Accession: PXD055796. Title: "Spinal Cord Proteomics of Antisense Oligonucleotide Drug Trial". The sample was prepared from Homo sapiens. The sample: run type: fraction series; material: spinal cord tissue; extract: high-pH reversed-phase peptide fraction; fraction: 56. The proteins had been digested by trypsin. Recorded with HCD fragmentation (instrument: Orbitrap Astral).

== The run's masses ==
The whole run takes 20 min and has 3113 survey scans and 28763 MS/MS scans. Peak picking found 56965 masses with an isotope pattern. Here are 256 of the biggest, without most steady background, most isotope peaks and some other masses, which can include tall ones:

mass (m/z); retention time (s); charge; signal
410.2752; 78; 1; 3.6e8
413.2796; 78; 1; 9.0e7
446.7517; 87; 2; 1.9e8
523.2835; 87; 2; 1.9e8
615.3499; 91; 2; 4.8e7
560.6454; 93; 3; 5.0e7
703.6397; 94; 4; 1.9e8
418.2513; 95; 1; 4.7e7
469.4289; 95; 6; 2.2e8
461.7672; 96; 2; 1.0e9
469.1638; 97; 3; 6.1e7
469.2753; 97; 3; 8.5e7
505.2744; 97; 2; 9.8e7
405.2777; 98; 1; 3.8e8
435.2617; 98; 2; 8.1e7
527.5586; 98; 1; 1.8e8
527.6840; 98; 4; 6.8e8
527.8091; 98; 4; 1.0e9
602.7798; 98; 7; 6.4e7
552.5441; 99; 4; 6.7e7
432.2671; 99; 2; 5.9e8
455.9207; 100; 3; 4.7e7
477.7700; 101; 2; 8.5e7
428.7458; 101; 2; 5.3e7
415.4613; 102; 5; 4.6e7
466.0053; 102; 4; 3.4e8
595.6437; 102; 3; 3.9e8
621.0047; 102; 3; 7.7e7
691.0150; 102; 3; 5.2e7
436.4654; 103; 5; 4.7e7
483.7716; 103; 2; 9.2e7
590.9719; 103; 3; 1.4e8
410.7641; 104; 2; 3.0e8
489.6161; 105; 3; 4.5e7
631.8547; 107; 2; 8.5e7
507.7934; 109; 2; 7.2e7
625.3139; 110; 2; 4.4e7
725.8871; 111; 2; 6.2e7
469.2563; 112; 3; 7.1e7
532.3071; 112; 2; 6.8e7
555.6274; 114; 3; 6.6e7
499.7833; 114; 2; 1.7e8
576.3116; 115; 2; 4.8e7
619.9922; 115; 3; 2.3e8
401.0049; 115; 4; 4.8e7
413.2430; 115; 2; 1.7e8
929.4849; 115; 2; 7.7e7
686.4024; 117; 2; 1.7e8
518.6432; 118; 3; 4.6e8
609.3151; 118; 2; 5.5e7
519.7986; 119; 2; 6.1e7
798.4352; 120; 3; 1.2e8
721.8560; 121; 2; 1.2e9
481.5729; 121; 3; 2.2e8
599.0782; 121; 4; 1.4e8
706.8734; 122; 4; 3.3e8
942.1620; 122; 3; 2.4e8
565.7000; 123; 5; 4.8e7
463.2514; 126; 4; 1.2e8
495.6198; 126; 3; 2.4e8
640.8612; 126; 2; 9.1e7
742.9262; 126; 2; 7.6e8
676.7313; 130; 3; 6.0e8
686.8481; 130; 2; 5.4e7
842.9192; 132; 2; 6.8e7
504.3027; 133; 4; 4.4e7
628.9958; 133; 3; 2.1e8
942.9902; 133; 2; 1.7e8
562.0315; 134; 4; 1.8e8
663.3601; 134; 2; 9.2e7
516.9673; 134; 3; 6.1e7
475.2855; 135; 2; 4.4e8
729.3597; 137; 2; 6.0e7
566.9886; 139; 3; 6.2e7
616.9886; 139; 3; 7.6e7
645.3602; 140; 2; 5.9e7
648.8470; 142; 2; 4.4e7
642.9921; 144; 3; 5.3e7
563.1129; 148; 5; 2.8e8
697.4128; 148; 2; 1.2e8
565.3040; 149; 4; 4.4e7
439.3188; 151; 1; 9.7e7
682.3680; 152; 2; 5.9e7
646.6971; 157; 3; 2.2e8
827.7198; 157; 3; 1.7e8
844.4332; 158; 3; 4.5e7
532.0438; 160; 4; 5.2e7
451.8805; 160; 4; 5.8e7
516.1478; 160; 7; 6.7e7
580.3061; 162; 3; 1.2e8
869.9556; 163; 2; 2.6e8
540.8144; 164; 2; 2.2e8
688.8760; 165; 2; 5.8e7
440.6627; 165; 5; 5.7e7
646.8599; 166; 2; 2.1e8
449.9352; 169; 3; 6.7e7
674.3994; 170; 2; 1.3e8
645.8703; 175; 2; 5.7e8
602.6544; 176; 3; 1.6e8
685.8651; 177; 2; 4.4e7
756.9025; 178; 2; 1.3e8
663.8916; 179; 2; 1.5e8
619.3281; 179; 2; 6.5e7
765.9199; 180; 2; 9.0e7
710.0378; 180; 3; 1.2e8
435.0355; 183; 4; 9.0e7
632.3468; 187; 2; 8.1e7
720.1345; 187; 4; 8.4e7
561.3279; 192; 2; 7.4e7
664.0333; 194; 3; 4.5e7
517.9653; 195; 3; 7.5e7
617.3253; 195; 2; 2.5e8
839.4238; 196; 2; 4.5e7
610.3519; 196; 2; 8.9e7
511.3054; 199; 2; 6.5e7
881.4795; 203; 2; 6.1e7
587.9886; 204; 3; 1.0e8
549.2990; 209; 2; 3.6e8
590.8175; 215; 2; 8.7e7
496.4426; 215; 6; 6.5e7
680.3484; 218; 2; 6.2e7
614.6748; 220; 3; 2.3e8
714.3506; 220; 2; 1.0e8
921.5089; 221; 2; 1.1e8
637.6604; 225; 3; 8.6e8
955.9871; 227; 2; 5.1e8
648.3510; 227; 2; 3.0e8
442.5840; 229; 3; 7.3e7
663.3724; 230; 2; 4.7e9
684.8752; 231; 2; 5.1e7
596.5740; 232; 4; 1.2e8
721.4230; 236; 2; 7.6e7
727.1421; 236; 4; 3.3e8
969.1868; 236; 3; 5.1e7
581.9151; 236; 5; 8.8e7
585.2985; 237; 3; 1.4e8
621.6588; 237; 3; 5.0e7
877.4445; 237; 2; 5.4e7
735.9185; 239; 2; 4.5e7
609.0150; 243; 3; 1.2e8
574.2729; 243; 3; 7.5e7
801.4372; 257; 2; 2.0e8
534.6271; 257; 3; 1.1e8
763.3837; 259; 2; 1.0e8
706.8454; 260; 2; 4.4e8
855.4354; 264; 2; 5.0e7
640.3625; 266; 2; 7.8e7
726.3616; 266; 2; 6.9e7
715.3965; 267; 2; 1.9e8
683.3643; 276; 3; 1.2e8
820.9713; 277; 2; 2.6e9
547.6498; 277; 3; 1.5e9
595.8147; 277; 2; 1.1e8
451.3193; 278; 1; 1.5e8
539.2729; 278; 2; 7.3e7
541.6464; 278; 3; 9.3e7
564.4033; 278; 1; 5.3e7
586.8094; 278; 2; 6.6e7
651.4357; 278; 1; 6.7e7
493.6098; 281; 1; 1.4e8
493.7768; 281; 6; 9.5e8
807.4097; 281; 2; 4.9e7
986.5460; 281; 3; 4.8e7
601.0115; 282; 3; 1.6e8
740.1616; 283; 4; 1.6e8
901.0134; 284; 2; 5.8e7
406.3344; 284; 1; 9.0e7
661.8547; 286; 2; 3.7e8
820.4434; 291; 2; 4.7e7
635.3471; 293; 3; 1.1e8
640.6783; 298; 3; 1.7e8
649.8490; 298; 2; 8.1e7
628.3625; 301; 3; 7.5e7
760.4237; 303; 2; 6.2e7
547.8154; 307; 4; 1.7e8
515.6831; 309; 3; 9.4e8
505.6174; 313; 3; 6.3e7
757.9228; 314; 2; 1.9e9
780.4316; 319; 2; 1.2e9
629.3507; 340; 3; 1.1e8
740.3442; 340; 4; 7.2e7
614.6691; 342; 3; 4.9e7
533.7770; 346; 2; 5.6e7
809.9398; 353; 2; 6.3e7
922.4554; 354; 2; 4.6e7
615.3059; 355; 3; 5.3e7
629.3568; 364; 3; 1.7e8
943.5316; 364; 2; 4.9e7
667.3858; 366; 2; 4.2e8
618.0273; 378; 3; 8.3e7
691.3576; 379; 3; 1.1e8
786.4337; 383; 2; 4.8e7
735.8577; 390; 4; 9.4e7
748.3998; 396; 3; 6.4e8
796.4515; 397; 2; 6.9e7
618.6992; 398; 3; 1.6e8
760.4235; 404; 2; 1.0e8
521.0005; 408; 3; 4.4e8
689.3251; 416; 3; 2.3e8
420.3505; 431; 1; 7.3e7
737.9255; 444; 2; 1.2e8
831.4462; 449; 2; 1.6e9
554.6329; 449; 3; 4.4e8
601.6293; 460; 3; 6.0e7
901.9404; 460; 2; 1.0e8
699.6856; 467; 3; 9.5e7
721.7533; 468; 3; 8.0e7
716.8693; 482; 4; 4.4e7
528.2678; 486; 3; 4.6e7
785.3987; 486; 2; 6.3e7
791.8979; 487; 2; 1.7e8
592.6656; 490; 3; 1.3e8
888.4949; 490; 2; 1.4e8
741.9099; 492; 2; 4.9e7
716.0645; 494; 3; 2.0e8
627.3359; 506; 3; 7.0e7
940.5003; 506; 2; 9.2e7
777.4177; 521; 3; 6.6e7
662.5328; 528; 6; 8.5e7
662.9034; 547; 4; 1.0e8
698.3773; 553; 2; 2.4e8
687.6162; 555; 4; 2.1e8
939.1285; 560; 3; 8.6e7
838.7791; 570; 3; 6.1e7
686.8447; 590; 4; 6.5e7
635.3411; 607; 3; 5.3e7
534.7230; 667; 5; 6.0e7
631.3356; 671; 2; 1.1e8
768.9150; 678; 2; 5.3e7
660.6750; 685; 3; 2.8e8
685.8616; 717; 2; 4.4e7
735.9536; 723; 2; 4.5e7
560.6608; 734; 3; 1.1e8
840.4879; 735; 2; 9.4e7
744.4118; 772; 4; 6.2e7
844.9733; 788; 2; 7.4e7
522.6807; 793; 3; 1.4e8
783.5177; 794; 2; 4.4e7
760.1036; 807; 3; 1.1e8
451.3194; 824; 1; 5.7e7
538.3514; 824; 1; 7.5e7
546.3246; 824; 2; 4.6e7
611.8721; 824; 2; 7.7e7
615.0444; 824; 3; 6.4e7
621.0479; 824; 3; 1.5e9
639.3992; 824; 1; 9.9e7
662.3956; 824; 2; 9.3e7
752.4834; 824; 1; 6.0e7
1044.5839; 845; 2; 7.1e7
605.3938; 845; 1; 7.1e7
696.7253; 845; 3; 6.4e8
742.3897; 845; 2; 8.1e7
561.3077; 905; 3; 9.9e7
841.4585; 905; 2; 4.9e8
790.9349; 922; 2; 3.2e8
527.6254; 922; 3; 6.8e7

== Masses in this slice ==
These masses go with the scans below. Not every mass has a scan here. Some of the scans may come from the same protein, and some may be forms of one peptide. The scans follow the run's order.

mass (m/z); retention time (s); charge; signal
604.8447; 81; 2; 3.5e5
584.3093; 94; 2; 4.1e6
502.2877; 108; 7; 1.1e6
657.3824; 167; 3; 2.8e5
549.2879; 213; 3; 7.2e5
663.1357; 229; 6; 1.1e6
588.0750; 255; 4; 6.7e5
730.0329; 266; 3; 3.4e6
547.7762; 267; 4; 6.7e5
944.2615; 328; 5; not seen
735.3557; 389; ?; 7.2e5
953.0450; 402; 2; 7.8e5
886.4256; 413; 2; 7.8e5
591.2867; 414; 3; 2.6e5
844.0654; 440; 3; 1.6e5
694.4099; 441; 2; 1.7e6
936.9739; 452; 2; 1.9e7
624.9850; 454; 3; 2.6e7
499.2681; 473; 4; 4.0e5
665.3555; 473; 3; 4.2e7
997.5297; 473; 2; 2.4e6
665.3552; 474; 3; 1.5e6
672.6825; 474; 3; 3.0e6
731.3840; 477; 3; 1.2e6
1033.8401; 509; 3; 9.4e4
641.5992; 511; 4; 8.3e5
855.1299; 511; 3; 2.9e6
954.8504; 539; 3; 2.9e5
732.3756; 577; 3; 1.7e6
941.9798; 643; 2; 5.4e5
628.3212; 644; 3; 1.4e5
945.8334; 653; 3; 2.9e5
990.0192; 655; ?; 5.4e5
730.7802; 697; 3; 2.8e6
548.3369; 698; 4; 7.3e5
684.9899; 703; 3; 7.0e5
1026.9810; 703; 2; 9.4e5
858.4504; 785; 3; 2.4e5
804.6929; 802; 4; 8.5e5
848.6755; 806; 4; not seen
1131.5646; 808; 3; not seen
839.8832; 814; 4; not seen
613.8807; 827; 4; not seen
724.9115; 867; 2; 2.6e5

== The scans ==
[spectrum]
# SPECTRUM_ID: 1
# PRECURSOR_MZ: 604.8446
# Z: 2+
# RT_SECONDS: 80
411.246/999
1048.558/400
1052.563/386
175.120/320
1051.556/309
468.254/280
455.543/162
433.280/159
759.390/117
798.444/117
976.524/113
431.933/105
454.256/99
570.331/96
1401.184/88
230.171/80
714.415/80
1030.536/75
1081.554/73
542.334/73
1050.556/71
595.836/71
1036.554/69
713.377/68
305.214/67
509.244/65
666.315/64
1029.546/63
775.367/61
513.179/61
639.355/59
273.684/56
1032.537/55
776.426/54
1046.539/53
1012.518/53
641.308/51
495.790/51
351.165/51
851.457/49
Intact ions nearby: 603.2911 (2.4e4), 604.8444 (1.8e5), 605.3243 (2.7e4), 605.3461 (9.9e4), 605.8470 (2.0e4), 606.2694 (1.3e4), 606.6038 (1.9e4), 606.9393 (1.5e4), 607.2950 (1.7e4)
Possible identities:
* [TMTpro]-QHLDHVR (0.90)
Source protein: Trans-3-hydroxy-L-proline dehydratase (L3HYPDH, Q96EM0)
Labelled peaks: {"411.246": "y3", "175.120": "y1", "468.254": "b5 2+", "433.280": "b1", "759.390": "y6-NH3", "798.444": "b4", "570.331": "b2", "542.334": "a2", "595.836": "precursor-H2O 2+", "305.214": "whole tag", "509.244": "y4-NH3", "639.355": "y5", "776.426": "y6"}

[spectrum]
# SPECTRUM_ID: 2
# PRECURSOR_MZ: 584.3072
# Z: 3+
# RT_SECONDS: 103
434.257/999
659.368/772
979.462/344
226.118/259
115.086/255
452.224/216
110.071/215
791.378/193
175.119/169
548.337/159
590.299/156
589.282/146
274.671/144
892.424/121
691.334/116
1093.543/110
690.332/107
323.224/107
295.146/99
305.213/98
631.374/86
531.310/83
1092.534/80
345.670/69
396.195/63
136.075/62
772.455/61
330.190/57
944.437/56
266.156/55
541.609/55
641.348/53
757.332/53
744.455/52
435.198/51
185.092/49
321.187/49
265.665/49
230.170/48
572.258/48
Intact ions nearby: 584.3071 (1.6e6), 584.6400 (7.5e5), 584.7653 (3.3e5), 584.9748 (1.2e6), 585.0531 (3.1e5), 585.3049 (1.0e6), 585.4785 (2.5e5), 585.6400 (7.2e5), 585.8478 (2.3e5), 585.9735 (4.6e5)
Possible identities:
* [TMTpro]-EPQISTTTHYNR (0.99)
Source protein: Receptor-type tyrosine-protein phosphatase zeta (PTPRZ1, P23471)
Labelled peaks: {"434.257": "b1", "659.368": "b3", "979.462": "y8", "226.118": "int PQ", "452.224": "y3", "110.071": "imm H", "791.378": "y6", "175.119": "y1", "589.282": "y4", "892.424": "y7", "690.332": "y5", "295.146": "y4 2+", "305.213": "whole tag", "631.374": "a3", "531.310": "b2", "1092.534": "y9", "345.670": "y5 2+", "396.195": "y6 2+", "136.075": "imm Y", "772.455": "b4", "744.455": "a4", "435.198": "y3-NH3", "572.258": "y4-NH3"}

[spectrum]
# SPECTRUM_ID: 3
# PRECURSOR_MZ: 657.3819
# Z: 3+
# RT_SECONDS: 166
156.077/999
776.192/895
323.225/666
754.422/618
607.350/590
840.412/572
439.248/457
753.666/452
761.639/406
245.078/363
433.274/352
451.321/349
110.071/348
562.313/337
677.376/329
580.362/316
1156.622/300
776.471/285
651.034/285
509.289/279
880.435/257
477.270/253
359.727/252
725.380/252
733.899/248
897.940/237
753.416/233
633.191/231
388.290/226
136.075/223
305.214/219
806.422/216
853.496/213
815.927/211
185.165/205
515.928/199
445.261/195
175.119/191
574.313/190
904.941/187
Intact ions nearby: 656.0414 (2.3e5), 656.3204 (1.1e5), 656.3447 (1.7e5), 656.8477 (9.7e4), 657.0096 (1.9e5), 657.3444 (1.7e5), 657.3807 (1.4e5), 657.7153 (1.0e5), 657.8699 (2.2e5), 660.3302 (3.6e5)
Possible identities:
* LVK[TMTpro]EDEVVSSEK[TMTpro] (0.70)
* something else (0.30)
Source protein: Reticulon-4 (RTN4, Q9NQC3), if the peptide is right
Labelled peaks: {"754.422": "y4", "451.321": "y1", "580.362": "y2", "305.214": "whole tag", "853.496": "y5", "185.165": "a2", "445.261": "b5 2+"}

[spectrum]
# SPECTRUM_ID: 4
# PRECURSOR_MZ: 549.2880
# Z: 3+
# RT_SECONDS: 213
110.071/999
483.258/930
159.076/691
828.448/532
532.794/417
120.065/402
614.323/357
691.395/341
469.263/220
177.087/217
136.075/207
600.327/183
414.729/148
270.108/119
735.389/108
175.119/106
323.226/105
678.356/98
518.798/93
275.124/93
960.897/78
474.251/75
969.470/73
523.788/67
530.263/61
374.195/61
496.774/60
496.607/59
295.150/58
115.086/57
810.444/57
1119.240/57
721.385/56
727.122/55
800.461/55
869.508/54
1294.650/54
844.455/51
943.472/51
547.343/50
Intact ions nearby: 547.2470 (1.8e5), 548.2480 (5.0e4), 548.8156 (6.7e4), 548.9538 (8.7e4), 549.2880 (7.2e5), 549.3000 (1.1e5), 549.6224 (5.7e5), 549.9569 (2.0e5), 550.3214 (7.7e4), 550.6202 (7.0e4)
Possible identities:
* [TMTpro]-ALSDHHVYLEGT (0.99)
Source protein: Fructose-bisphosphate aldolase C (ALDOC, P09972)
Labelled peaks: {"110.071": "imm H", "483.258": "b6 2+", "159.076": "y2-H2O", "828.448": "b5", "532.794": "b7 2+", "120.065": "y1", "614.323": "b8 2+", "691.395": "b4", "177.087": "y2", "136.075": "imm Y", "414.729": "b5 2+", "735.389": "b10 2+", "275.124": "int HH", "474.251": "b6-H2O 2+", "523.788": "b7-H2O 2+", "374.195": "int HHV", "810.444": "b5-H2O", "800.461": "a5"}

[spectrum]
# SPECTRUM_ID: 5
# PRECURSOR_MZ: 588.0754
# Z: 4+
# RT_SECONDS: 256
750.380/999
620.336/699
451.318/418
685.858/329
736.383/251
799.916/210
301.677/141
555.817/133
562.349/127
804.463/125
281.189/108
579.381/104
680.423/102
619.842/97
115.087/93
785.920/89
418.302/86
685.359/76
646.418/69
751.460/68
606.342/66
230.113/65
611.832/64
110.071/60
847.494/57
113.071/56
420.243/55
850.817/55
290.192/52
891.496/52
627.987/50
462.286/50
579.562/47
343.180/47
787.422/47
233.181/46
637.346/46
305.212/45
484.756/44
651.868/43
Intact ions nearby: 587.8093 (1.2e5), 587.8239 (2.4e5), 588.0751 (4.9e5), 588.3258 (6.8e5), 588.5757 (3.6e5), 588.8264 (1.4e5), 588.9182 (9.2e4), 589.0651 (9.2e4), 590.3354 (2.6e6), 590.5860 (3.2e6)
Possible identities:
* [TMTpro]-DK[TMTpro]EEEMEVATQK[TMTpro] (0.99)
Source protein: Serine/threonine-protein kinase MRCK beta (CDC42BPB, Q9Y5S2)
Labelled peaks: {"750.380": "b7 2+", "620.336": "b5 2+", "451.318": "y1", "685.858": "b6 2+", "799.916": "b8 2+", "555.817": "b4 2+", "562.349": "y2-NH3", "579.381": "y2", "680.423": "y3", "751.460": "y4", "230.113": "int TQ", "611.832": "b5-NH3 2+", "420.243": "b1", "290.192": "y2 2+", "305.212": "whole tag"}

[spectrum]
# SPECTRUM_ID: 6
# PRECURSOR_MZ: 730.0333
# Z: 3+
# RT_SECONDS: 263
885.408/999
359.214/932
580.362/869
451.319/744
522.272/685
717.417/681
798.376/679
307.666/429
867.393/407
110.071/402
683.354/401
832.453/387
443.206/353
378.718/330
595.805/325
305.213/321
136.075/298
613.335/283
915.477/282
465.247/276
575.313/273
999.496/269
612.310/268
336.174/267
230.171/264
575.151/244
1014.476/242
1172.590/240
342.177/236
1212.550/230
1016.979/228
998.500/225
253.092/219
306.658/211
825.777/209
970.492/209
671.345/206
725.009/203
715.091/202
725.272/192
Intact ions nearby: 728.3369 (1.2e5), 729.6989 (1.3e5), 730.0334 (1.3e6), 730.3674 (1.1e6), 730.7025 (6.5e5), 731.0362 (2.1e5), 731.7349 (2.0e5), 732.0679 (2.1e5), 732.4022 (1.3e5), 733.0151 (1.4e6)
Possible identities:
* [TMTpro]-C[Carbamidomethyl]FADSLEQTN[Deamidated]HEK[TMTpro] (0.98)
Source protein: Reticulon-4 (RTN4, Q9NQC3)
Labelled peaks: {"885.408": "b5", "359.214": "y3 2+", "580.362": "y2", "451.319": "y1", "522.272": "y6-H2O 2+", "717.417": "y3", "798.376": "b4", "867.393": "b5-H2O", "110.071": "imm H", "683.354": "b3", "832.453": "y4", "595.805": "y7 2+", "305.213": "whole tag", "915.477": "y5-H2O", "465.247": "b1", "999.496": "b6 13C", "612.310": "b2", "1172.590": "y7-H2O", "998.500": "b6", "253.092": "int N[Deamidated]H", "970.492": "a6"}

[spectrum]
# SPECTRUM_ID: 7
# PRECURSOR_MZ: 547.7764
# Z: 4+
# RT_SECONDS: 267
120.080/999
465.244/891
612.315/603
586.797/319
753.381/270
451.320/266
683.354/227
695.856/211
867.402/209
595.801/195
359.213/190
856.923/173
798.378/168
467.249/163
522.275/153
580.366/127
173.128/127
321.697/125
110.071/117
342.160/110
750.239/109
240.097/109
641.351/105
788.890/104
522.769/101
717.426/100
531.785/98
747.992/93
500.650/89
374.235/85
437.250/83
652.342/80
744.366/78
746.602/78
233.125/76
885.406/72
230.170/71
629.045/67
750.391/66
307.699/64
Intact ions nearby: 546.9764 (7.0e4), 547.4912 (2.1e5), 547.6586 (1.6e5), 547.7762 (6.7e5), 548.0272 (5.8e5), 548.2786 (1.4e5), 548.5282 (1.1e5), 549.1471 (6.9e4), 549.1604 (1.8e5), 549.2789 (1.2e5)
The same neutral mass as scan 6, at another charge and at about the same time. Shared peaks include scan 6's b3, b4, b5, y1, y2, y3, y3 2+ and y7 2+.
Possible identities:
* [TMTpro]-C[Carbamidomethyl]FADSLEQTN[Deamidated]HEK[TMTpro] (0.95)
Source protein: Reticulon-4 (RTN4, Q9NQC3)
Labelled peaks: {"120.080": "imm F", "465.244": "b1", "612.315": "b2", "586.797": "y7-H2O 2+", "753.381": "y10 2+", "451.320": "y1", "683.354": "b3", "695.856": "y9 2+", "867.402": "b5-H2O", "595.801": "y7 2+", "359.213": "y3 2+", "798.378": "b4", "467.249": "y5 2+", "522.275": "y6-H2O 2+", "580.366": "y2", "110.071": "imm H", "788.890": "y11 2+", "522.769": "y6-NH3 2+", "717.426": "y3", "437.250": "a1", "652.342": "y8 2+", "744.366": "y10-H2O 2+", "885.406": "b5"}

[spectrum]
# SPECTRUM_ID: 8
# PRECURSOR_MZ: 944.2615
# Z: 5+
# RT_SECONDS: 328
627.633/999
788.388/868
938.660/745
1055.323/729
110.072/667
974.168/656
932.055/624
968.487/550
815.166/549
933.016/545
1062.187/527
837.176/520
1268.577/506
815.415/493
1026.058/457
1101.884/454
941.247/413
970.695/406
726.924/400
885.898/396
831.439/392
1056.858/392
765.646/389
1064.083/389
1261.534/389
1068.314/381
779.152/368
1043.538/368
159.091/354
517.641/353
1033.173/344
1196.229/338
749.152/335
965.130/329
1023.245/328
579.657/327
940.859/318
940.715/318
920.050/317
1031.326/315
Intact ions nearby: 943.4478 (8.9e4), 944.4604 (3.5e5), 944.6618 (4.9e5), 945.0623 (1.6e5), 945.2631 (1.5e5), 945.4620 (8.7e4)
Possible identities:
* [TMTpro]-AGTGLK[TMTpro]GEEVEGAGWMPGREPTTHAEAQGDEGDGEEGLQR (0.60)
* something else (0.40)
Source protein: Protein AHNAK2 (AHNAK2, Q8IVF2), if the peptide is right
Labelled peaks: {"788.388": "y7", "110.072": "imm H", "974.168": "b23 3+", "933.016": "b14 2+", "1268.577": "y24 2+", "1026.058": "b15 2+", "831.439": "b19 3+", "1261.534": "y12", "1043.538": "b25 3+", "159.091": "imm W", "940.859": "precursor-NH3 5+"}

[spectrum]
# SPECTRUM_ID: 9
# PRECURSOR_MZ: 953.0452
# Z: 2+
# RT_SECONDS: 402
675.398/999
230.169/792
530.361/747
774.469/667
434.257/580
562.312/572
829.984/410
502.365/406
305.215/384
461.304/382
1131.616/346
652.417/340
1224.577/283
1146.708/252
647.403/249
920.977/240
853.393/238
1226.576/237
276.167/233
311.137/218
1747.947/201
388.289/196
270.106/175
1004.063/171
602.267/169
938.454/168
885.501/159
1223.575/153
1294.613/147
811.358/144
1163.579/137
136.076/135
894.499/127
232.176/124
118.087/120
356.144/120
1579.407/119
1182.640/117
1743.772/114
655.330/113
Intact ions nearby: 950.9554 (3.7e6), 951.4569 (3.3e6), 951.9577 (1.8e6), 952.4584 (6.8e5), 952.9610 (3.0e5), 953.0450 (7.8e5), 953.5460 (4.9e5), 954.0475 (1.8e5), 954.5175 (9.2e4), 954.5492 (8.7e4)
Possible identities:
* [TMTpro]-EQIVPK[TMTpro]PEEEV (0.99)
Source protein: Large ribosomal subunit protein uL22 (RPL17, P18621)
Labelled peaks: {"675.398": "b3", "530.361": "int PK[TMTpro]", "774.469": "b4", "434.257": "b1", "562.312": "b2", "829.984": "b9 2+", "502.365": "int PK[TMTpro]-CO", "305.215": "whole tag", "1131.616": "y7", "652.417": "b6 2+", "647.403": "a3", "602.267": "y5", "885.501": "b10-H2O 2+", "894.499": "b10 2+", "118.087": "y1", "356.144": "int PEE"}

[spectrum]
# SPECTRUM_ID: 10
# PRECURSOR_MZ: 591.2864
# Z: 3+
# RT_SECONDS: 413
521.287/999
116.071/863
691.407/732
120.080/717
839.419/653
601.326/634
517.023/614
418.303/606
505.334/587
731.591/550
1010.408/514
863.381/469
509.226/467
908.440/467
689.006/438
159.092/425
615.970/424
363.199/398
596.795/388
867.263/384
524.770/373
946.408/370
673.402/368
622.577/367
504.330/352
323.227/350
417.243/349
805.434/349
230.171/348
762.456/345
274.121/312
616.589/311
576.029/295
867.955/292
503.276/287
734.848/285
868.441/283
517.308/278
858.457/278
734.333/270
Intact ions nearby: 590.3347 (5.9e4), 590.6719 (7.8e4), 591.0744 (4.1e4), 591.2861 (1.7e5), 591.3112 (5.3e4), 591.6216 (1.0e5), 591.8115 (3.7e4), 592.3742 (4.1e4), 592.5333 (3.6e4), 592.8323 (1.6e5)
Possible identities:
* [TMTpro]-ISWAM[Oxidation]EDSDLER (0.99)
Source protein: Phytanoyl-CoA hydroxylase-interacting protein (PHYHIP, Q92561)
Labelled peaks: {"691.407": "b3", "418.303": "b1", "505.334": "b2", "1010.408": "y8", "863.381": "y7", "159.092": "imm W", "673.402": "b3-H2O", "417.243": "y3", "762.456": "b4", "734.333": "y6"}

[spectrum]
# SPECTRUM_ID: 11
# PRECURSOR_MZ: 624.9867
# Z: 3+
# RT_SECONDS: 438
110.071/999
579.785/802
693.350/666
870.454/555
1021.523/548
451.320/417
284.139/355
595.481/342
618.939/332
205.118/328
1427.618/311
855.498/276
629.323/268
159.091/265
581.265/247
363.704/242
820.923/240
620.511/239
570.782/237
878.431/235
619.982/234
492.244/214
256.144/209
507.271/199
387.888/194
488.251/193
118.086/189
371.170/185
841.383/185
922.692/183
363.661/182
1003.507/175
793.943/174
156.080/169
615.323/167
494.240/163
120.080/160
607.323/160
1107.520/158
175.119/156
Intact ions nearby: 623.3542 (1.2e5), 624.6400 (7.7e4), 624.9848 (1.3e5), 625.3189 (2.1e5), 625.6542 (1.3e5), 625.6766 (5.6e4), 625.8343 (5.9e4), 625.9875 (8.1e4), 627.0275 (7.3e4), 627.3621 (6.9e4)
Possible identities:
* [TMTpro]-SDSGQLEHVQPWSV (0.99)
Source protein: ATP-dependent 6-phosphofructokinase, platelet type (PFKP, Q01813)
Labelled peaks: {"110.071": "imm H", "579.785": "b8 2+", "693.350": "b10 2+", "284.139": "int PW", "205.118": "y2", "629.323": "b9 2+", "159.091": "imm W", "570.782": "b8-H2O 2+", "878.431": "b13 2+", "256.144": "int PW-CO", "507.271": "b2", "488.251": "y4", "118.086": "y1", "371.170": "int PWS", "1003.507": "b7-H2O"}

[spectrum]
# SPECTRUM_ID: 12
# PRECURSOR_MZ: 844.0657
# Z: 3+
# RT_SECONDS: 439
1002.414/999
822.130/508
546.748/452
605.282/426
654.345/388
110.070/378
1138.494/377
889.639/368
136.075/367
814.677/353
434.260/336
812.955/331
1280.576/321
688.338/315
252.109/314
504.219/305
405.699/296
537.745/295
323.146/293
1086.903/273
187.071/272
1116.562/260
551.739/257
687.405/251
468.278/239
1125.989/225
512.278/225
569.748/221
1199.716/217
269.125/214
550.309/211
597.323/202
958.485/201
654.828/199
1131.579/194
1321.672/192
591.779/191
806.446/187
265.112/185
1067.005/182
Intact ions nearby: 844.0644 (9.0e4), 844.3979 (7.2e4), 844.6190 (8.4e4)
Possible identities:
* [TMTpro]-YEGS[Dehydrated]GEDGGAAAQSLYIANHAY (0.15)
* [TMTpro]-YEGSGED[Dehydrated]GGAAAQSLYIANHAY (0.15)
* [TMTpro]-YEGSGE[Dehydrated]DGGAAAQSLYIANHAY (0.10)
* something else (0.60)
Source protein: Fructose-bisphosphate aldolase C (ALDOC, P09972), if the peptide is right
Labelled peaks under the best match: {"654.345": "b3", "110.070": "imm H", "1138.494": "b9", "136.075": "imm Y", "1280.576": "b11", "688.338": "y6", "504.219": "y4", "323.146": "int ANH", "468.278": "b1", "597.323": "b2", "1321.672": "y12"}

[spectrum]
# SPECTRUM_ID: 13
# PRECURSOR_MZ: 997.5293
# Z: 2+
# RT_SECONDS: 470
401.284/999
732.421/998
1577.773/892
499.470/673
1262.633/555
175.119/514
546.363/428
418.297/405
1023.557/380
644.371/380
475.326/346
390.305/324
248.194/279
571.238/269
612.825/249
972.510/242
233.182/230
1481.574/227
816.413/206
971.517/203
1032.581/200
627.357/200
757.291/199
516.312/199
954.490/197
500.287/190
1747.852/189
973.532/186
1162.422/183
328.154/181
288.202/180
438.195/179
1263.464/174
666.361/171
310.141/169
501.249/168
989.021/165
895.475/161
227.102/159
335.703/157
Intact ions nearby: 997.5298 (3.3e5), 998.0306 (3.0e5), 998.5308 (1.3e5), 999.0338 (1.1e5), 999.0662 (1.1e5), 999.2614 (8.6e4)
Possible identities:
* [TMTpro]-IGAADYQPTEQDILR (0.99)
Source protein: Guanine nucleotide-binding protein G(o) subunit alpha (GNAO1, P09471)
Labelled peaks: {"401.284": "y3", "732.421": "b5", "1262.633": "y10", "175.119": "y1", "546.363": "b3", "418.297": "b1", "1023.557": "b7", "644.371": "y5", "475.326": "b2", "390.305": "a1", "571.238": "int PTEQD", "971.517": "y8", "627.357": "y5-NH3", "516.312": "y4", "954.490": "y8-NH3", "288.202": "y2", "989.021": "precursor-NH3 2+", "895.475": "b6"}

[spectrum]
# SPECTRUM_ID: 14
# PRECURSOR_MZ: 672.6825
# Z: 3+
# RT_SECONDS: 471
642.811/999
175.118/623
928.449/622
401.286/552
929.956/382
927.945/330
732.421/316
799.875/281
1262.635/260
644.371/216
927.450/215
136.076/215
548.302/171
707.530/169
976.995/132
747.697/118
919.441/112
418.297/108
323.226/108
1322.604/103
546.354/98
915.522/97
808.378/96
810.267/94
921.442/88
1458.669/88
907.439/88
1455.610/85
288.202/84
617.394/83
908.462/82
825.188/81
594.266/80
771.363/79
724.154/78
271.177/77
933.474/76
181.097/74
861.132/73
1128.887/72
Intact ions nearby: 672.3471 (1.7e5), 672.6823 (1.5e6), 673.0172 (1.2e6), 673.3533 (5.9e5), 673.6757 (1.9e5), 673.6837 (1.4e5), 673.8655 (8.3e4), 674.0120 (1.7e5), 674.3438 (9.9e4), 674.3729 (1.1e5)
Against scan 13, this peptide measures about 21.98 Da heavier. Recurring here: scan 13's b1, b3, b5, y1, y2, y3 and y5.
Possible identities:
* [TMTpro]-IGAADYQPTEQDILR plus a sodium ion in place of a proton (+21.982 Da), site not determined (0.90)
Source protein: Guanine nucleotide-binding protein G(o) subunit alpha (GNAO1, P09471)
Labelled peaks: {"642.811": "y10 2+", "175.118": "y1", "401.286": "y3", "732.421": "b5", "799.875": "y14 2+", "644.371": "y5", "136.076": "imm Y", "418.297": "b1", "546.354": "b3", "288.202": "y2", "617.394": "b4", "771.363": "y13 2+", "271.177": "y2-NH3"}

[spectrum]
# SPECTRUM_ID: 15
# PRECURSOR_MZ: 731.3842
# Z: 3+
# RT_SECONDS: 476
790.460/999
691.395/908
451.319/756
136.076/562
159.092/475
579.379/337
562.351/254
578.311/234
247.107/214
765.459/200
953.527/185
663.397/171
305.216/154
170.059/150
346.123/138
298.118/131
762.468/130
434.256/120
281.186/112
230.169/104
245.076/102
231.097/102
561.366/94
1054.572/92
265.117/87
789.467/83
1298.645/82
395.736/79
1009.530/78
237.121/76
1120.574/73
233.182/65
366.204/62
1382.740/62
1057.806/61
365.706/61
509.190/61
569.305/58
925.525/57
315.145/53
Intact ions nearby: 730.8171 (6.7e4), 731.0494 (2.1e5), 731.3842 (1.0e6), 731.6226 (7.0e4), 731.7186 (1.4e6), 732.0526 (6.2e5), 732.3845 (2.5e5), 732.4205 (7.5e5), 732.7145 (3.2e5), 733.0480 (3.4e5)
Possible identities:
* [TMTpro]-ESGLVYTEDEWQK[TMTpro] (0.99)
Source protein: OTU domain-containing protein 7B (OTUD7B, Q6GQQ9)
Labelled peaks: {"790.460": "b5", "691.395": "b4", "451.319": "y1", "136.076": "imm Y", "159.092": "imm W", "579.379": "y2", "562.351": "y2-NH3", "578.311": "b3", "247.107": "int YT-H2O", "765.459": "y3", "953.527": "b6", "663.397": "a4", "305.216": "whole tag", "346.123": "int TED", "762.468": "a5", "434.256": "b1", "245.076": "int ED", "231.097": "int TE", "561.366": "y2-H2O", "1054.572": "b7", "265.117": "int YT", "1298.645": "b9", "1009.530": "y5", "237.121": "int YT-CO", "509.190": "int YTED", "315.145": "int WQ"}

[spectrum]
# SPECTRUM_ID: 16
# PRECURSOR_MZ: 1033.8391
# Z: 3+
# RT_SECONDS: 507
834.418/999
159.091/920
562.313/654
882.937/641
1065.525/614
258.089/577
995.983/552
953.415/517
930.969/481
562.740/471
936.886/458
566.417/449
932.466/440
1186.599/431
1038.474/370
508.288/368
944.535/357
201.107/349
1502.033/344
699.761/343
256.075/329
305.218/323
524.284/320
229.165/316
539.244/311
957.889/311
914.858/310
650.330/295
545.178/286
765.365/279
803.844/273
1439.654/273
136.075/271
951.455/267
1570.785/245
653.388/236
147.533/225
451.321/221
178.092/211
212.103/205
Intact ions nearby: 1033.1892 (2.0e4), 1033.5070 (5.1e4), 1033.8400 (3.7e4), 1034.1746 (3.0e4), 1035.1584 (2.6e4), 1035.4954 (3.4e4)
Possible identities:
* [TMTpro]-DSSGNWREPPPPYPC[Carbamidomethyl]IETGDSK[TMTpro] isolated at M+2 (0.30)
* [TMTpro]-DSSGN[Deamidated]WREPPPPYPC[Carbamidomethyl]IETGDSK[TMTpro] isolated at M+1 (0.05)
* something else (0.65)
Source protein: Protein N-terminal glutamine amidohydrolase (NTAQ1, Q96HA8), if the peptide is right
Labelled peaks under the best match: {"834.418": "y12 2+", "159.091": "imm W", "882.937": "y13 2+", "1065.525": "y16-NH3 2+", "995.983": "y15 2+", "765.365": "b5", "136.075": "imm Y", "951.455": "b6", "1570.785": "y11", "653.388": "y3", "451.321": "y1"}

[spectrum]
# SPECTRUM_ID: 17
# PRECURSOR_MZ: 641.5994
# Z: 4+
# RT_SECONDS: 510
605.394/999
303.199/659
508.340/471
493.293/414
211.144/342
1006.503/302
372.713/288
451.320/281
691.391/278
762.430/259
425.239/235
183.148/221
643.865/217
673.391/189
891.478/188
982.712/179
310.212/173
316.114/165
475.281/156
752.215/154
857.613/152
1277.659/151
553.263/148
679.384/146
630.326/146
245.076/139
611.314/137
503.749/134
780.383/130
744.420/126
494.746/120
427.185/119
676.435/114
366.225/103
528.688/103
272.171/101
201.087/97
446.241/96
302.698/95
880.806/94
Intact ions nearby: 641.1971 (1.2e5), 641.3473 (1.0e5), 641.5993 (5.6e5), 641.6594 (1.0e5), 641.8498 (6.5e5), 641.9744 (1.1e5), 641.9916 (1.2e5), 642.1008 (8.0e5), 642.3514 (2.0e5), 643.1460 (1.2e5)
Possible identities:
* [TMTpro]-STPTAEDVTAPLVDEGAPGK[TMTpro] (0.99)
Source protein: Microtubule-associated protein tau (MAPT, P10636)
Labelled peaks: {"605.394": "y3", "303.199": "y3 2+", "508.340": "y2", "493.293": "b2", "211.144": "int PL", "1006.503": "b7", "451.320": "y1", "691.391": "b4", "762.430": "b5", "425.239": "int PLVD", "183.148": "int PL-CO", "643.865": "y10 2+", "673.391": "b4-H2O", "891.478": "b6", "310.212": "int PLV", "316.114": "int AED", "475.281": "b2-H2O", "1277.659": "b10", "679.384": "y11 2+", "245.076": "int ED", "744.420": "b5-H2O", "676.435": "y4", "201.087": "int AE"}

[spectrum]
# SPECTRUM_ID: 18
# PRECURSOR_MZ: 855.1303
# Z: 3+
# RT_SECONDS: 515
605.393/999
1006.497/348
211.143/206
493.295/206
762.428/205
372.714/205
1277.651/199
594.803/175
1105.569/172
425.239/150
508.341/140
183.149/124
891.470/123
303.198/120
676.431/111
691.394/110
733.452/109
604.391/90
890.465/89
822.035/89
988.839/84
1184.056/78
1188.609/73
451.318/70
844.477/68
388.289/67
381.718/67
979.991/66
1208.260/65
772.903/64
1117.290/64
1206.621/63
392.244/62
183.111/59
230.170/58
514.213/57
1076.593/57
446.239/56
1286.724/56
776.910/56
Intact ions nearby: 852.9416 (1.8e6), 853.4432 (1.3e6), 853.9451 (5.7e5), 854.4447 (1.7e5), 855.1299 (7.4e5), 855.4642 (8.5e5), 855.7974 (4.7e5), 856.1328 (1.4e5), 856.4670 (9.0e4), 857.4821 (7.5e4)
The same neutral mass as scan 17, in a different charge state and at about the same time. The peaks in common include that scan's b6, b7, b10, y1, y2, y3, y3 2+ and y4.
Possible identities:
* [TMTpro]-STPTAEDVTAPLVDEGAPGK[TMTpro] (0.99)
Source protein: Microtubule-associated protein tau (MAPT, P10636)
Labelled peaks: {"605.393": "y3", "1006.497": "b7", "211.143": "int PL", "493.295": "b2", "762.428": "b5", "1277.651": "b10", "1105.569": "b8", "425.239": "int PLVD", "508.341": "y2", "183.149": "int PL-CO", "891.470": "b6", "303.198": "y3 2+", "676.431": "y4", "691.394": "b4", "733.452": "y5", "1188.609": "b9-H2O", "451.318": "y1", "844.477": "y6-H2O", "1206.621": "b9", "392.244": "b1", "514.213": "int PTAED", "1076.593": "y8", "1286.724": "y10"}

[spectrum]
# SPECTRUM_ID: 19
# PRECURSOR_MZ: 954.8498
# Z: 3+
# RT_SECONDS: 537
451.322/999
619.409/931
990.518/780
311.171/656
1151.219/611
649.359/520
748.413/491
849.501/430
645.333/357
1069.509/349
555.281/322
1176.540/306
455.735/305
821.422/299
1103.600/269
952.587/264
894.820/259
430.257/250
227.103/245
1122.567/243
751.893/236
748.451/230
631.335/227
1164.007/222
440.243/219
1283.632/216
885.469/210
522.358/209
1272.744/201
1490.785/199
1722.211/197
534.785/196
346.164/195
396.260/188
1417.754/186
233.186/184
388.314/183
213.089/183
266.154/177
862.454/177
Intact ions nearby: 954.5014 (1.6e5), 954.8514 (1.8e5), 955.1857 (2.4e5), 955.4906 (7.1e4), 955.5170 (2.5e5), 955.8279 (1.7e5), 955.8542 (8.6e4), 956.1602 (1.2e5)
Possible identities:
* [TMTpro]-ADGTVNQIEGEATPVNLTEPAK[TMTpro] (0.99)
Source protein: Apolipoprotein D (APOD, P05090)
Labelled peaks: {"451.322": "y1", "619.409": "y3", "990.518": "b7", "311.171": "int PVN", "748.413": "b5", "849.501": "y5", "1103.600": "b8", "227.103": "int EP", "748.451": "y4", "631.335": "b4-H2O", "522.358": "y2", "1272.744": "y9", "862.454": "b6"}

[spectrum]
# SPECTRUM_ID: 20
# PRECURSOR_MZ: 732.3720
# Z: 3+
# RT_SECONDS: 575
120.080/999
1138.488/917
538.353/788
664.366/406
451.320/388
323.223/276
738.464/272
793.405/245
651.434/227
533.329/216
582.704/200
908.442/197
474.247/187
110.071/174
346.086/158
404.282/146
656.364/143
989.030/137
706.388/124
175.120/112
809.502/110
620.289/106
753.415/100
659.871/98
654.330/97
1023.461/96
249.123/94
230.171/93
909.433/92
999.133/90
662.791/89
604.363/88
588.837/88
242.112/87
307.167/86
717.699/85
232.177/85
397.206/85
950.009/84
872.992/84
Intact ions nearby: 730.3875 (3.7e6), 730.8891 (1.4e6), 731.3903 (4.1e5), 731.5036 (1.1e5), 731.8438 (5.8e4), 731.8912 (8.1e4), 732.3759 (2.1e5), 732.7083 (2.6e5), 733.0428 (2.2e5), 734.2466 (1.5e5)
Possible identities:
* [TMTpro]-VEMEDDDFTASLSK[TMTpro] (0.99)
Source protein: Voltage-dependent calcium channel subunit alpha-2/delta-1 (CACNA2D1, P54289)
Labelled peaks: {"120.080": "imm F", "1138.488": "b7", "538.353": "y2", "664.366": "b3", "451.320": "y1", "738.464": "y4", "793.405": "b4", "651.434": "y3", "533.329": "b2", "908.442": "b5", "346.086": "int DDD", "404.282": "b1", "809.502": "y5", "1023.461": "b6", "249.123": "int FT"}

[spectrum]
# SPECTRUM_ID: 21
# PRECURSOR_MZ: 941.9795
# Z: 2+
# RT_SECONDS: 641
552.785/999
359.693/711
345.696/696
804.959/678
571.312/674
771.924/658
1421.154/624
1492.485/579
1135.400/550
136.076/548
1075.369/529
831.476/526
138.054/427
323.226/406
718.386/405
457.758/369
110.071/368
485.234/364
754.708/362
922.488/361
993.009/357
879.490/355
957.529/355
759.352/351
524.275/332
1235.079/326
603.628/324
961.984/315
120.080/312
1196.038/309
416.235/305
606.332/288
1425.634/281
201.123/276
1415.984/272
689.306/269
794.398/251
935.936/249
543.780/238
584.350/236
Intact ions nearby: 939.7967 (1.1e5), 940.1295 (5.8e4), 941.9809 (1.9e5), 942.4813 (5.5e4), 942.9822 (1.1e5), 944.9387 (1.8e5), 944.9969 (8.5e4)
Possible identities:
* [TMTpro]-HEFLTDGYQDLGAI (0.55)
* something else (0.45)
Source protein: Receptor-type tyrosine-protein phosphatase zeta (PTPRZ1, P23471), if the peptide is right
Labelled peaks: {"552.785": "b7 2+", "571.312": "b2", "136.076": "imm Y", "831.476": "b4", "718.386": "b3", "110.071": "imm H", "120.080": "imm F", "543.780": "b7-H2O 2+"}

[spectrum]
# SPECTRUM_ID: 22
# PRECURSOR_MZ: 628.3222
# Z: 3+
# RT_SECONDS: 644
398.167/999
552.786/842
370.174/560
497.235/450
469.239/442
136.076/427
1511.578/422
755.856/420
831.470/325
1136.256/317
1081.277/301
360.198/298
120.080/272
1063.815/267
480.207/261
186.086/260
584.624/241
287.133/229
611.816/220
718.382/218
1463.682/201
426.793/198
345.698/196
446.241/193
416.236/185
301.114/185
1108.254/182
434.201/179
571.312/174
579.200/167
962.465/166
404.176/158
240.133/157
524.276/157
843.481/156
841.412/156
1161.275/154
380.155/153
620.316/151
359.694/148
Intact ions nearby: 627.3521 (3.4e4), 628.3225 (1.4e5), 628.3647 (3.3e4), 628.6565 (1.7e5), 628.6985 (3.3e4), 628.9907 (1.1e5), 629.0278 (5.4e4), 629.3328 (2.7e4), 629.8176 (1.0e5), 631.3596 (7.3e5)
Possible identities:
* [TMTpro]-HEFLTDGYQDLGAI (0.70)
* something else (0.30)
Source protein: Receptor-type tyrosine-protein phosphatase zeta (PTPRZ1, P23471), if the peptide is right
Labelled peaks: {"552.786": "b7 2+", "136.076": "imm Y", "755.856": "b10 2+", "831.470": "b4", "120.080": "imm F", "718.382": "b3", "416.236": "b4 2+", "571.312": "b2", "524.276": "b6 2+", "359.694": "b3 2+"}

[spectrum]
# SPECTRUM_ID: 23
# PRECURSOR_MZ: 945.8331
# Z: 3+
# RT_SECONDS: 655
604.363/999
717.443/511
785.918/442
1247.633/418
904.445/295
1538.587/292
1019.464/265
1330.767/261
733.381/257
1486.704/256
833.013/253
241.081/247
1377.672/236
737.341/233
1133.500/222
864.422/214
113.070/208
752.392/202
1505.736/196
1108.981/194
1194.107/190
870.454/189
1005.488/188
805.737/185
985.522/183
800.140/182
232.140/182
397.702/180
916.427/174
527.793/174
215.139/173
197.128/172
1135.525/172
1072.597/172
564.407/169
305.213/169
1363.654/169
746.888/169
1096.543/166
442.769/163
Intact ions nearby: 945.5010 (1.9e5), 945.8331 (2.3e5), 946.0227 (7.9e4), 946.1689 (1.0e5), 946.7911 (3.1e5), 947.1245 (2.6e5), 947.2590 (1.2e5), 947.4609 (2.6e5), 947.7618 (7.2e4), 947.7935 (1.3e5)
Possible identities:
* [TMTpro]-EGILQ[Deamidated]SRQIQEEITGNTEALSGR isolated at M+1 (0.40)
* [TMTpro]-EGILQSRQ[Deamidated]IQEEITGNTEALSGR isolated at M+1 (0.35)
* something else (0.25)
Source protein: Alpha-parvin (PARVA, Q9NVD7), if the peptide is right
Labelled peaks under the best match: {"604.363": "b3", "717.443": "b4", "785.918": "b11-NH3 2+", "1247.633": "y12", "904.445": "y9", "1330.767": "b9", "733.381": "y7", "1486.704": "y14-H2O", "864.422": "y16-H2O 2+", "1005.488": "y10", "985.522": "b15-H2O 2+", "232.140": "y2", "215.139": "int IT", "197.128": "int IT-H2O", "1072.597": "b7-NH3", "305.213": "whole tag"}

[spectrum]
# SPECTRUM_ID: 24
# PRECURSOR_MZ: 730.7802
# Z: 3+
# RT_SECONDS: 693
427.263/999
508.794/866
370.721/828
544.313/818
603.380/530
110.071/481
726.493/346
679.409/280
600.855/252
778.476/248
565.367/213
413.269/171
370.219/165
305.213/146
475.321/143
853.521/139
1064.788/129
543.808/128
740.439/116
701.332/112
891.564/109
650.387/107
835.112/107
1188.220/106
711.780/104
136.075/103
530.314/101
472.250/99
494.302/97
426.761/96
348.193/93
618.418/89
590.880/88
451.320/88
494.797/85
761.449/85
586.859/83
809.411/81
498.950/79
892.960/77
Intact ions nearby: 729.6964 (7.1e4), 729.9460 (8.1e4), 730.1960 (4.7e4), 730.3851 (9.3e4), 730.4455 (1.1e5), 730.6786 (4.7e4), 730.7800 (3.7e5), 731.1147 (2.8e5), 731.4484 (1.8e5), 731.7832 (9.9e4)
Possible identities:
* [TMTpro]-GLQHLYALVLVNNK[TMTpro] (0.99)
Source protein: Biglycan (BGN, P21810)
Labelled peaks: {"427.263": "b5 2+", "508.794": "b6 2+", "370.721": "b4 2+", "544.313": "b7 2+", "603.380": "b3", "110.071": "imm H", "679.409": "y3", "600.855": "b8 2+", "778.476": "y4", "565.367": "y2", "305.213": "whole tag", "475.321": "b2", "853.521": "b5", "740.439": "b4", "891.564": "y5", "650.387": "b9 2+", "136.075": "imm Y", "348.193": "int LYA", "451.320": "y1", "761.449": "y4-NH3"}

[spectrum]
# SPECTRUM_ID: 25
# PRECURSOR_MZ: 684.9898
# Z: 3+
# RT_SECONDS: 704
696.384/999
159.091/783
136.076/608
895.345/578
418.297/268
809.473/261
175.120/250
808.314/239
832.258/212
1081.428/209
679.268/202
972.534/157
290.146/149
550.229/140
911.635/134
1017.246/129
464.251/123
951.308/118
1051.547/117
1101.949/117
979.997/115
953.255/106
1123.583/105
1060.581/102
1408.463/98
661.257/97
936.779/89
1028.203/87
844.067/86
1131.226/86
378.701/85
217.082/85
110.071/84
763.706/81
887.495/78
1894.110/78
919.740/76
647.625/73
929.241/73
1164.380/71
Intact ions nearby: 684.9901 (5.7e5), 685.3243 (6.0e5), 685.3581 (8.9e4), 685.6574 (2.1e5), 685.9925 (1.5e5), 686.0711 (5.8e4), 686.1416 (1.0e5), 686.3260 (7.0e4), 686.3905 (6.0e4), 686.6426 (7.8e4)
Possible identities:
* [TMTpro]-LYDIYWSEEMEDR (0.99)
Source protein: Ribonuclease inhibitor (RNH1, P13489)
Labelled peaks: {"696.384": "b3", "159.091": "imm W", "136.076": "imm Y", "895.345": "y7", "418.297": "b1", "809.473": "b4", "175.120": "y1", "808.314": "y6", "1081.428": "y8", "679.268": "y5", "972.534": "b5", "290.146": "y2", "550.229": "y4", "661.257": "y5-H2O", "217.082": "int SE"}

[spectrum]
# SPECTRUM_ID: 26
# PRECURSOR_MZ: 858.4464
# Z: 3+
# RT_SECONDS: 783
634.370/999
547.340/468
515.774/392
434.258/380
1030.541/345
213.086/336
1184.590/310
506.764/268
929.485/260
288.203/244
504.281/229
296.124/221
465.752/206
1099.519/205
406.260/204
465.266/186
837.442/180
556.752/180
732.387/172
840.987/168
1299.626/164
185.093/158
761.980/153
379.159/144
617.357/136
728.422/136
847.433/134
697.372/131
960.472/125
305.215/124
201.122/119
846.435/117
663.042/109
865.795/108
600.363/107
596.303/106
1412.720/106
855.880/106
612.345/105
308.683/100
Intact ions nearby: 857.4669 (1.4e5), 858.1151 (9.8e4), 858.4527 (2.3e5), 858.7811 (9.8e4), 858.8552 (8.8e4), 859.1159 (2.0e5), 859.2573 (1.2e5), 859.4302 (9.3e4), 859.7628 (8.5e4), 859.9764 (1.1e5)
Possible identities:
* [TMTpro]-EISPDTTLLDLQ[Ammonia-loss]NNDISELR (0.70)
* something else (0.30)
Source protein: Biglycan (BGN, P21810), if the peptide is right
Labelled peaks: {"634.370": "b3", "547.340": "b2", "434.258": "b1", "1030.541": "b7-H2O", "213.086": "int PD", "1184.590": "y10", "929.485": "b6-H2O", "288.203": "y2", "504.281": "y4", "406.260": "a1", "732.387": "y6", "1299.626": "y11", "185.093": "int SP", "617.357": "y5", "960.472": "y8", "305.215": "whole tag", "201.122": "int IS", "846.435": "y7", "1412.720": "y12"}

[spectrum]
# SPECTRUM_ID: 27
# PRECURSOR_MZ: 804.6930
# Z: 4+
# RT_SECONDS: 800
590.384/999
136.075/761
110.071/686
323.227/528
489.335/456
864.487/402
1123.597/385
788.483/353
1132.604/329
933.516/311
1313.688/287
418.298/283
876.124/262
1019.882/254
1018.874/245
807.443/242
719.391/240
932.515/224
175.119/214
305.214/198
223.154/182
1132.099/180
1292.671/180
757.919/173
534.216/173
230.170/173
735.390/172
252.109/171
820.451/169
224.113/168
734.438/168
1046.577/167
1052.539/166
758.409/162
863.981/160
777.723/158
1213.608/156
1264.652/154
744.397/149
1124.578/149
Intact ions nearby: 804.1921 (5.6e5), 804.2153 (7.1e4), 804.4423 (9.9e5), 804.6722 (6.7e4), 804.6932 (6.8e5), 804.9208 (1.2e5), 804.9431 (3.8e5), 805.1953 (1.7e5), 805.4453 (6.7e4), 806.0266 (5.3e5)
Possible identities: unknown

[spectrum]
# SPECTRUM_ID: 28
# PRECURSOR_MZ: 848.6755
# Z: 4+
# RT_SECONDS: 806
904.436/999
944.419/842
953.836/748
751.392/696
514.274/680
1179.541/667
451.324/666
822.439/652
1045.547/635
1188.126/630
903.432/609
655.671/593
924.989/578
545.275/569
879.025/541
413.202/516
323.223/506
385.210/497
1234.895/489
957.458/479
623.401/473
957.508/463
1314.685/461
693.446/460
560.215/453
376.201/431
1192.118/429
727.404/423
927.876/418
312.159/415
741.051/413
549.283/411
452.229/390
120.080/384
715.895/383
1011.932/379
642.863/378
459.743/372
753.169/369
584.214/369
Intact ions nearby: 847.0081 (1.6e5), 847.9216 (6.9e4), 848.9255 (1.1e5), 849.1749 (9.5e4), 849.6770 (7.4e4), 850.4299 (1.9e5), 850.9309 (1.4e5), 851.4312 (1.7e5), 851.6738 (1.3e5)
Possible identities:
* [TMTpro]-AEVM[Oxidation]APDVEVSLPSVETDVQAPGSMLDGAR isolated at M+1 (0.55)
* something else (0.45)
Source protein: Protein AHNAK2 (AHNAK2, Q8IVF2), if the peptide is right
Labelled peaks: {"904.436": "y9 13C", "751.392": "b4", "822.439": "b5", "903.432": "y9", "957.458": "y10-NH3", "452.229": "y9 2+"}

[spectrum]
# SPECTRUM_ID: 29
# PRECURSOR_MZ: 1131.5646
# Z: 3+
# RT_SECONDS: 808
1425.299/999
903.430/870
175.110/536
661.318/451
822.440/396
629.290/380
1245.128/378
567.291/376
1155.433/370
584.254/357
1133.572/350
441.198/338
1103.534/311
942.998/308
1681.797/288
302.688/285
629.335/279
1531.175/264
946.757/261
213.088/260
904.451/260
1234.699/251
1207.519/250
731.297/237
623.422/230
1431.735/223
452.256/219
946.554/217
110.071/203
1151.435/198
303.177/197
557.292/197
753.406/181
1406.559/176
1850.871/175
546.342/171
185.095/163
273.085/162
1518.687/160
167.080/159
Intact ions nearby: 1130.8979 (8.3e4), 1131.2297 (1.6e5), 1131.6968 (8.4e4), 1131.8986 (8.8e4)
Possible identities:
* [TMTpro]-AEVM[Oxidation]APDVEVSLPSVETDVQAPGSMLDGAR isolated at M+2 (0.60)
* something else (0.40)
Source protein: Protein AHNAK2 (AHNAK2, Q8IVF2), if the peptide is right
Labelled peaks: {"903.430": "y9", "822.440": "b5", "1133.572": "b8", "303.177": "y3"}

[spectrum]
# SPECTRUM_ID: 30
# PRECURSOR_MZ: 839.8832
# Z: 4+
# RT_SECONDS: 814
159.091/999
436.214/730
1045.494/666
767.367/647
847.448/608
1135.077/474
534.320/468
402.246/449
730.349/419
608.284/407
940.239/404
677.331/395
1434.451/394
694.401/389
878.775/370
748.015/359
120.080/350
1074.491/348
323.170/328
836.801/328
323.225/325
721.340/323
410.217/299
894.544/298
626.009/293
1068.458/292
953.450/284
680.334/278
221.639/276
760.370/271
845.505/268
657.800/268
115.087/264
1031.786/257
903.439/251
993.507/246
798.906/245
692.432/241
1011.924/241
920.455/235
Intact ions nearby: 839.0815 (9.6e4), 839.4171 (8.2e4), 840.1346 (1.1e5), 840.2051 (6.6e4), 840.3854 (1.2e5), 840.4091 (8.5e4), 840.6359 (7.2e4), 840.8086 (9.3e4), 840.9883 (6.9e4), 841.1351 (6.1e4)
Possible identities:
* [TMTpro]-AASPSELTC[Carbamidomethyl]PPGWEWEDDAWSYDINR (0.90)
Source protein: Myoferlin (MYOF, Q9NZM1)
Labelled peaks: {"159.091": "imm W", "767.367": "y6", "847.448": "b6", "534.320": "b3", "402.246": "y3", "1068.458": "y17 2+", "953.450": "y7", "680.334": "y5"}

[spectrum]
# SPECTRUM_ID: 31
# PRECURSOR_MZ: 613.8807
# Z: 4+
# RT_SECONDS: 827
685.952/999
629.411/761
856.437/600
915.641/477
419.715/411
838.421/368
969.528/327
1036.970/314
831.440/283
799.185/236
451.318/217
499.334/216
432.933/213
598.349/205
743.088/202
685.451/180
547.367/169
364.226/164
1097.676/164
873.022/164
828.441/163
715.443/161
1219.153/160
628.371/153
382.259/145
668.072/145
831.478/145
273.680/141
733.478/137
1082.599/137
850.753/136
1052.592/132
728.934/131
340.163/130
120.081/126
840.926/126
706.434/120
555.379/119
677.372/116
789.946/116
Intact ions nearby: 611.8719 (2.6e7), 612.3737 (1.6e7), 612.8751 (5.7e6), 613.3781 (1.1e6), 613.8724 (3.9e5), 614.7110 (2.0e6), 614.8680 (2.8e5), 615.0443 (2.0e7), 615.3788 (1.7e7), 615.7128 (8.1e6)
Possible identities:
* [TMTpro]-FTDTSIILFLNK[TMTpro]K[TMTpro] (0.99)
Source protein: a variant or close relative of Guanine nucleotide-binding protein G(o) subunit alpha (GNAO1, P09471)
Labelled peaks: {"685.952": "y6 2+", "629.411": "y5 2+", "856.437": "b5", "838.421": "b5-H2O", "451.318": "y1", "499.334": "y3 2+", "547.367": "y4-NH3 2+", "828.441": "a5", "1082.599": "b7", "120.081": "imm F"}

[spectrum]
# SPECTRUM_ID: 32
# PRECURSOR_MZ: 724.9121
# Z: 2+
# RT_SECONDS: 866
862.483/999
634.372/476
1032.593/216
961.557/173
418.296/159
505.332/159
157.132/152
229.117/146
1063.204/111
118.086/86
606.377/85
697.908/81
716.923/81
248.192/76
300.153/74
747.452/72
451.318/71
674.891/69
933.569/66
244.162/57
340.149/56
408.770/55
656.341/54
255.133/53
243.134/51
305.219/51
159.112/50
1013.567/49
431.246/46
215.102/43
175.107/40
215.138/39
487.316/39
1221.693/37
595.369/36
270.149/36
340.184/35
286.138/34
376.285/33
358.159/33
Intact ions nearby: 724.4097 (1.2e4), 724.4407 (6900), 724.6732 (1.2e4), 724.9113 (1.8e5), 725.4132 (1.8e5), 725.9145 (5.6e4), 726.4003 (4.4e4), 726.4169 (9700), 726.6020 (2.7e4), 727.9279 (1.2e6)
Possible identities:
* [TMTpro]-LSEIDVALEGV (0.99)
Source protein: EF-hand domain-containing protein D1 (EFHD1, Q9BUP0)
Labelled peaks: {"862.483": "b5", "634.372": "b3", "1032.593": "b7", "961.557": "b6", "418.296": "b1", "505.332": "b2", "229.117": "int ID", "118.086": "y1", "606.377": "a3", "300.153": "int LEG", "747.452": "b4", "340.149": "int EID-H2O", "243.134": "int EI", "215.102": "int DV", "175.107": "y2", "215.138": "int EI-CO", "487.316": "b2-H2O", "286.138": "y3-H2O", "358.159": "int EID"}

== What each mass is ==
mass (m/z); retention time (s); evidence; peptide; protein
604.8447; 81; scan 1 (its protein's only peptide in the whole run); [TMTpro]-QHLDHVR; L3HYPDH (rests on one peptide)
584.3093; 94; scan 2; [TMTpro]-EPQISTTTHYNR; PTPRZ1
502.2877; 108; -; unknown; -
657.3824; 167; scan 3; LVK[TMTpro]EDEVVSSEK[TMTpro] (uncertain); RTN4, if the peptide is right
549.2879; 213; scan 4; [TMTpro]-ALSDHHVYLEGT; ALDOC
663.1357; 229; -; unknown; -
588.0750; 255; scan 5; [TMTpro]-DK[TMTpro]EEEMEVATQK[TMTpro]; CDC42BPB
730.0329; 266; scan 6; [TMTpro]-C[Carbamidomethyl]FADSLEQTN[Deamidated]HEK[TMTpro]; RTN4
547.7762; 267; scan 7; [TMTpro]-C[Carbamidomethyl]FADSLEQTN[Deamidated]HEK[TMTpro]; RTN4
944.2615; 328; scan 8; [TMTpro]-AGTGLK[TMTpro]GEEVEGAGWMPGREPTTHAEAQGDEGDGEEGLQR (uncertain); AHNAK2, if the peptide is right
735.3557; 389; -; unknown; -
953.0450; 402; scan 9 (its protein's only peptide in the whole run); [TMTpro]-EQIVPK[TMTpro]PEEEV; RPL17 (rests on one peptide)
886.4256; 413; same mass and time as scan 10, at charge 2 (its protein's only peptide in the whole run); [TMTpro]-ISWAM[Oxidation]EDSDLER; PHYHIP (rests on one peptide)
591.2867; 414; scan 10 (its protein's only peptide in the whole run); [TMTpro]-ISWAM[Oxidation]EDSDLER; PHYHIP (rests on one peptide)
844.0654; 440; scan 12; [TMTpro]-YEGS[Dehydrated]GEDGGAAAQSLYIANHAY (only a guess); ALDOC, if the peptide is right
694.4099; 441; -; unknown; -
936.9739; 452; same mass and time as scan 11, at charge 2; [TMTpro]-SDSGQLEHVQPWSV; PFKP
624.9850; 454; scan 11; [TMTpro]-SDSGQLEHVQPWSV; PFKP
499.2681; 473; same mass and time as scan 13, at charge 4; [TMTpro]-IGAADYQPTEQDILR; GNAO1
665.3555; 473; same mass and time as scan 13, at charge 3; [TMTpro]-IGAADYQPTEQDILR; GNAO1
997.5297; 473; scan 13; [TMTpro]-IGAADYQPTEQDILR; GNAO1
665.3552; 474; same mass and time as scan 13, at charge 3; [TMTpro]-IGAADYQPTEQDILR; GNAO1
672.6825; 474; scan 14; [TMTpro]-IGAADYQPTEQDILR with a sodium ion in place of a proton (+21.982 Da); the site is not settled; GNAO1
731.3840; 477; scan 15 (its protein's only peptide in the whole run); [TMTpro]-ESGLVYTEDEWQK[TMTpro]; OTUD7B (rests on one peptide)
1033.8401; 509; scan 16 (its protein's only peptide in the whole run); [TMTpro]-DSSGNWREPPPPYPC[Carbamidomethyl]IETGDSK[TMTpro] isolated at M+2 (only a guess); NTAQ1, if the peptide is right (rests on one peptide)
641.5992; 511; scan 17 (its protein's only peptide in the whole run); [TMTpro]-STPTAEDVTAPLVDEGAPGK[TMTpro]; MAPT (rests on one peptide)
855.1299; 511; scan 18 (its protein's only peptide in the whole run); [TMTpro]-STPTAEDVTAPLVDEGAPGK[TMTpro]; MAPT (rests on one peptide)
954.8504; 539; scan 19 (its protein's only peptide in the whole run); [TMTpro]-ADGTVNQIEGEATPVNLTEPAK[TMTpro]; APOD (rests on one peptide)
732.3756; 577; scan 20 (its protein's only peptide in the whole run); [TMTpro]-VEMEDDDFTASLSK[TMTpro]; CACNA2D1 (rests on one peptide)
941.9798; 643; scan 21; [TMTpro]-HEFLTDGYQDLGAI (uncertain); PTPRZ1, if the peptide is right
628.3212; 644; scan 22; [TMTpro]-HEFLTDGYQDLGAI (uncertain); PTPRZ1, if the peptide is right
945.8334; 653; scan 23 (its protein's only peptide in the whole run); [TMTpro]-EGILQ[Deamidated]SRQIQEEITGNTEALSGR isolated at M+1 (only a guess); PARVA, if the peptide is right (rests on one peptide)
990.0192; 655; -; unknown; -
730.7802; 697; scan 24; [TMTpro]-GLQHLYALVLVNNK[TMTpro]; BGN
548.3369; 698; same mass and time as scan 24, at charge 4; [TMTpro]-GLQHLYALVLVNNK[TMTpro]; BGN
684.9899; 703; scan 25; [TMTpro]-LYDIYWSEEMEDR; RNH1
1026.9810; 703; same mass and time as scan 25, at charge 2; [TMTpro]-LYDIYWSEEMEDR; RNH1
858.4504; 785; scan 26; [TMTpro]-EISPDTTLLDLQ[Ammonia-loss]NNDISELR (uncertain); BGN, if the peptide is right
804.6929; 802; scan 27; unknown; -
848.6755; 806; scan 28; [TMTpro]-AEVM[Oxidation]APDVEVSLPSVETDVQAPGSMLDGAR isolated at M+1 (uncertain); AHNAK2, if the peptide is right
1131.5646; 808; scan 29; [TMTpro]-AEVM[Oxidation]APDVEVSLPSVETDVQAPGSMLDGAR isolated at M+2 (uncertain); AHNAK2, if the peptide is right
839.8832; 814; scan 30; [TMTpro]-AASPSELTC[Carbamidomethyl]PPGWEWEDDAWSYDINR; MYOF
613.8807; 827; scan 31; [TMTpro]-FTDTSIILFLNK[TMTpro]K[TMTpro]; a variant or close relative of GNAO1
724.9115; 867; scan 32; [TMTpro]-LSEIDVALEGV; EFHD1

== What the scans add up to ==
- Scans 13, 14 and 31: 2 peptides of Guanine nucleotide-binding protein G(o) subunit alpha (GNAO1, P09471) or of its close relatives.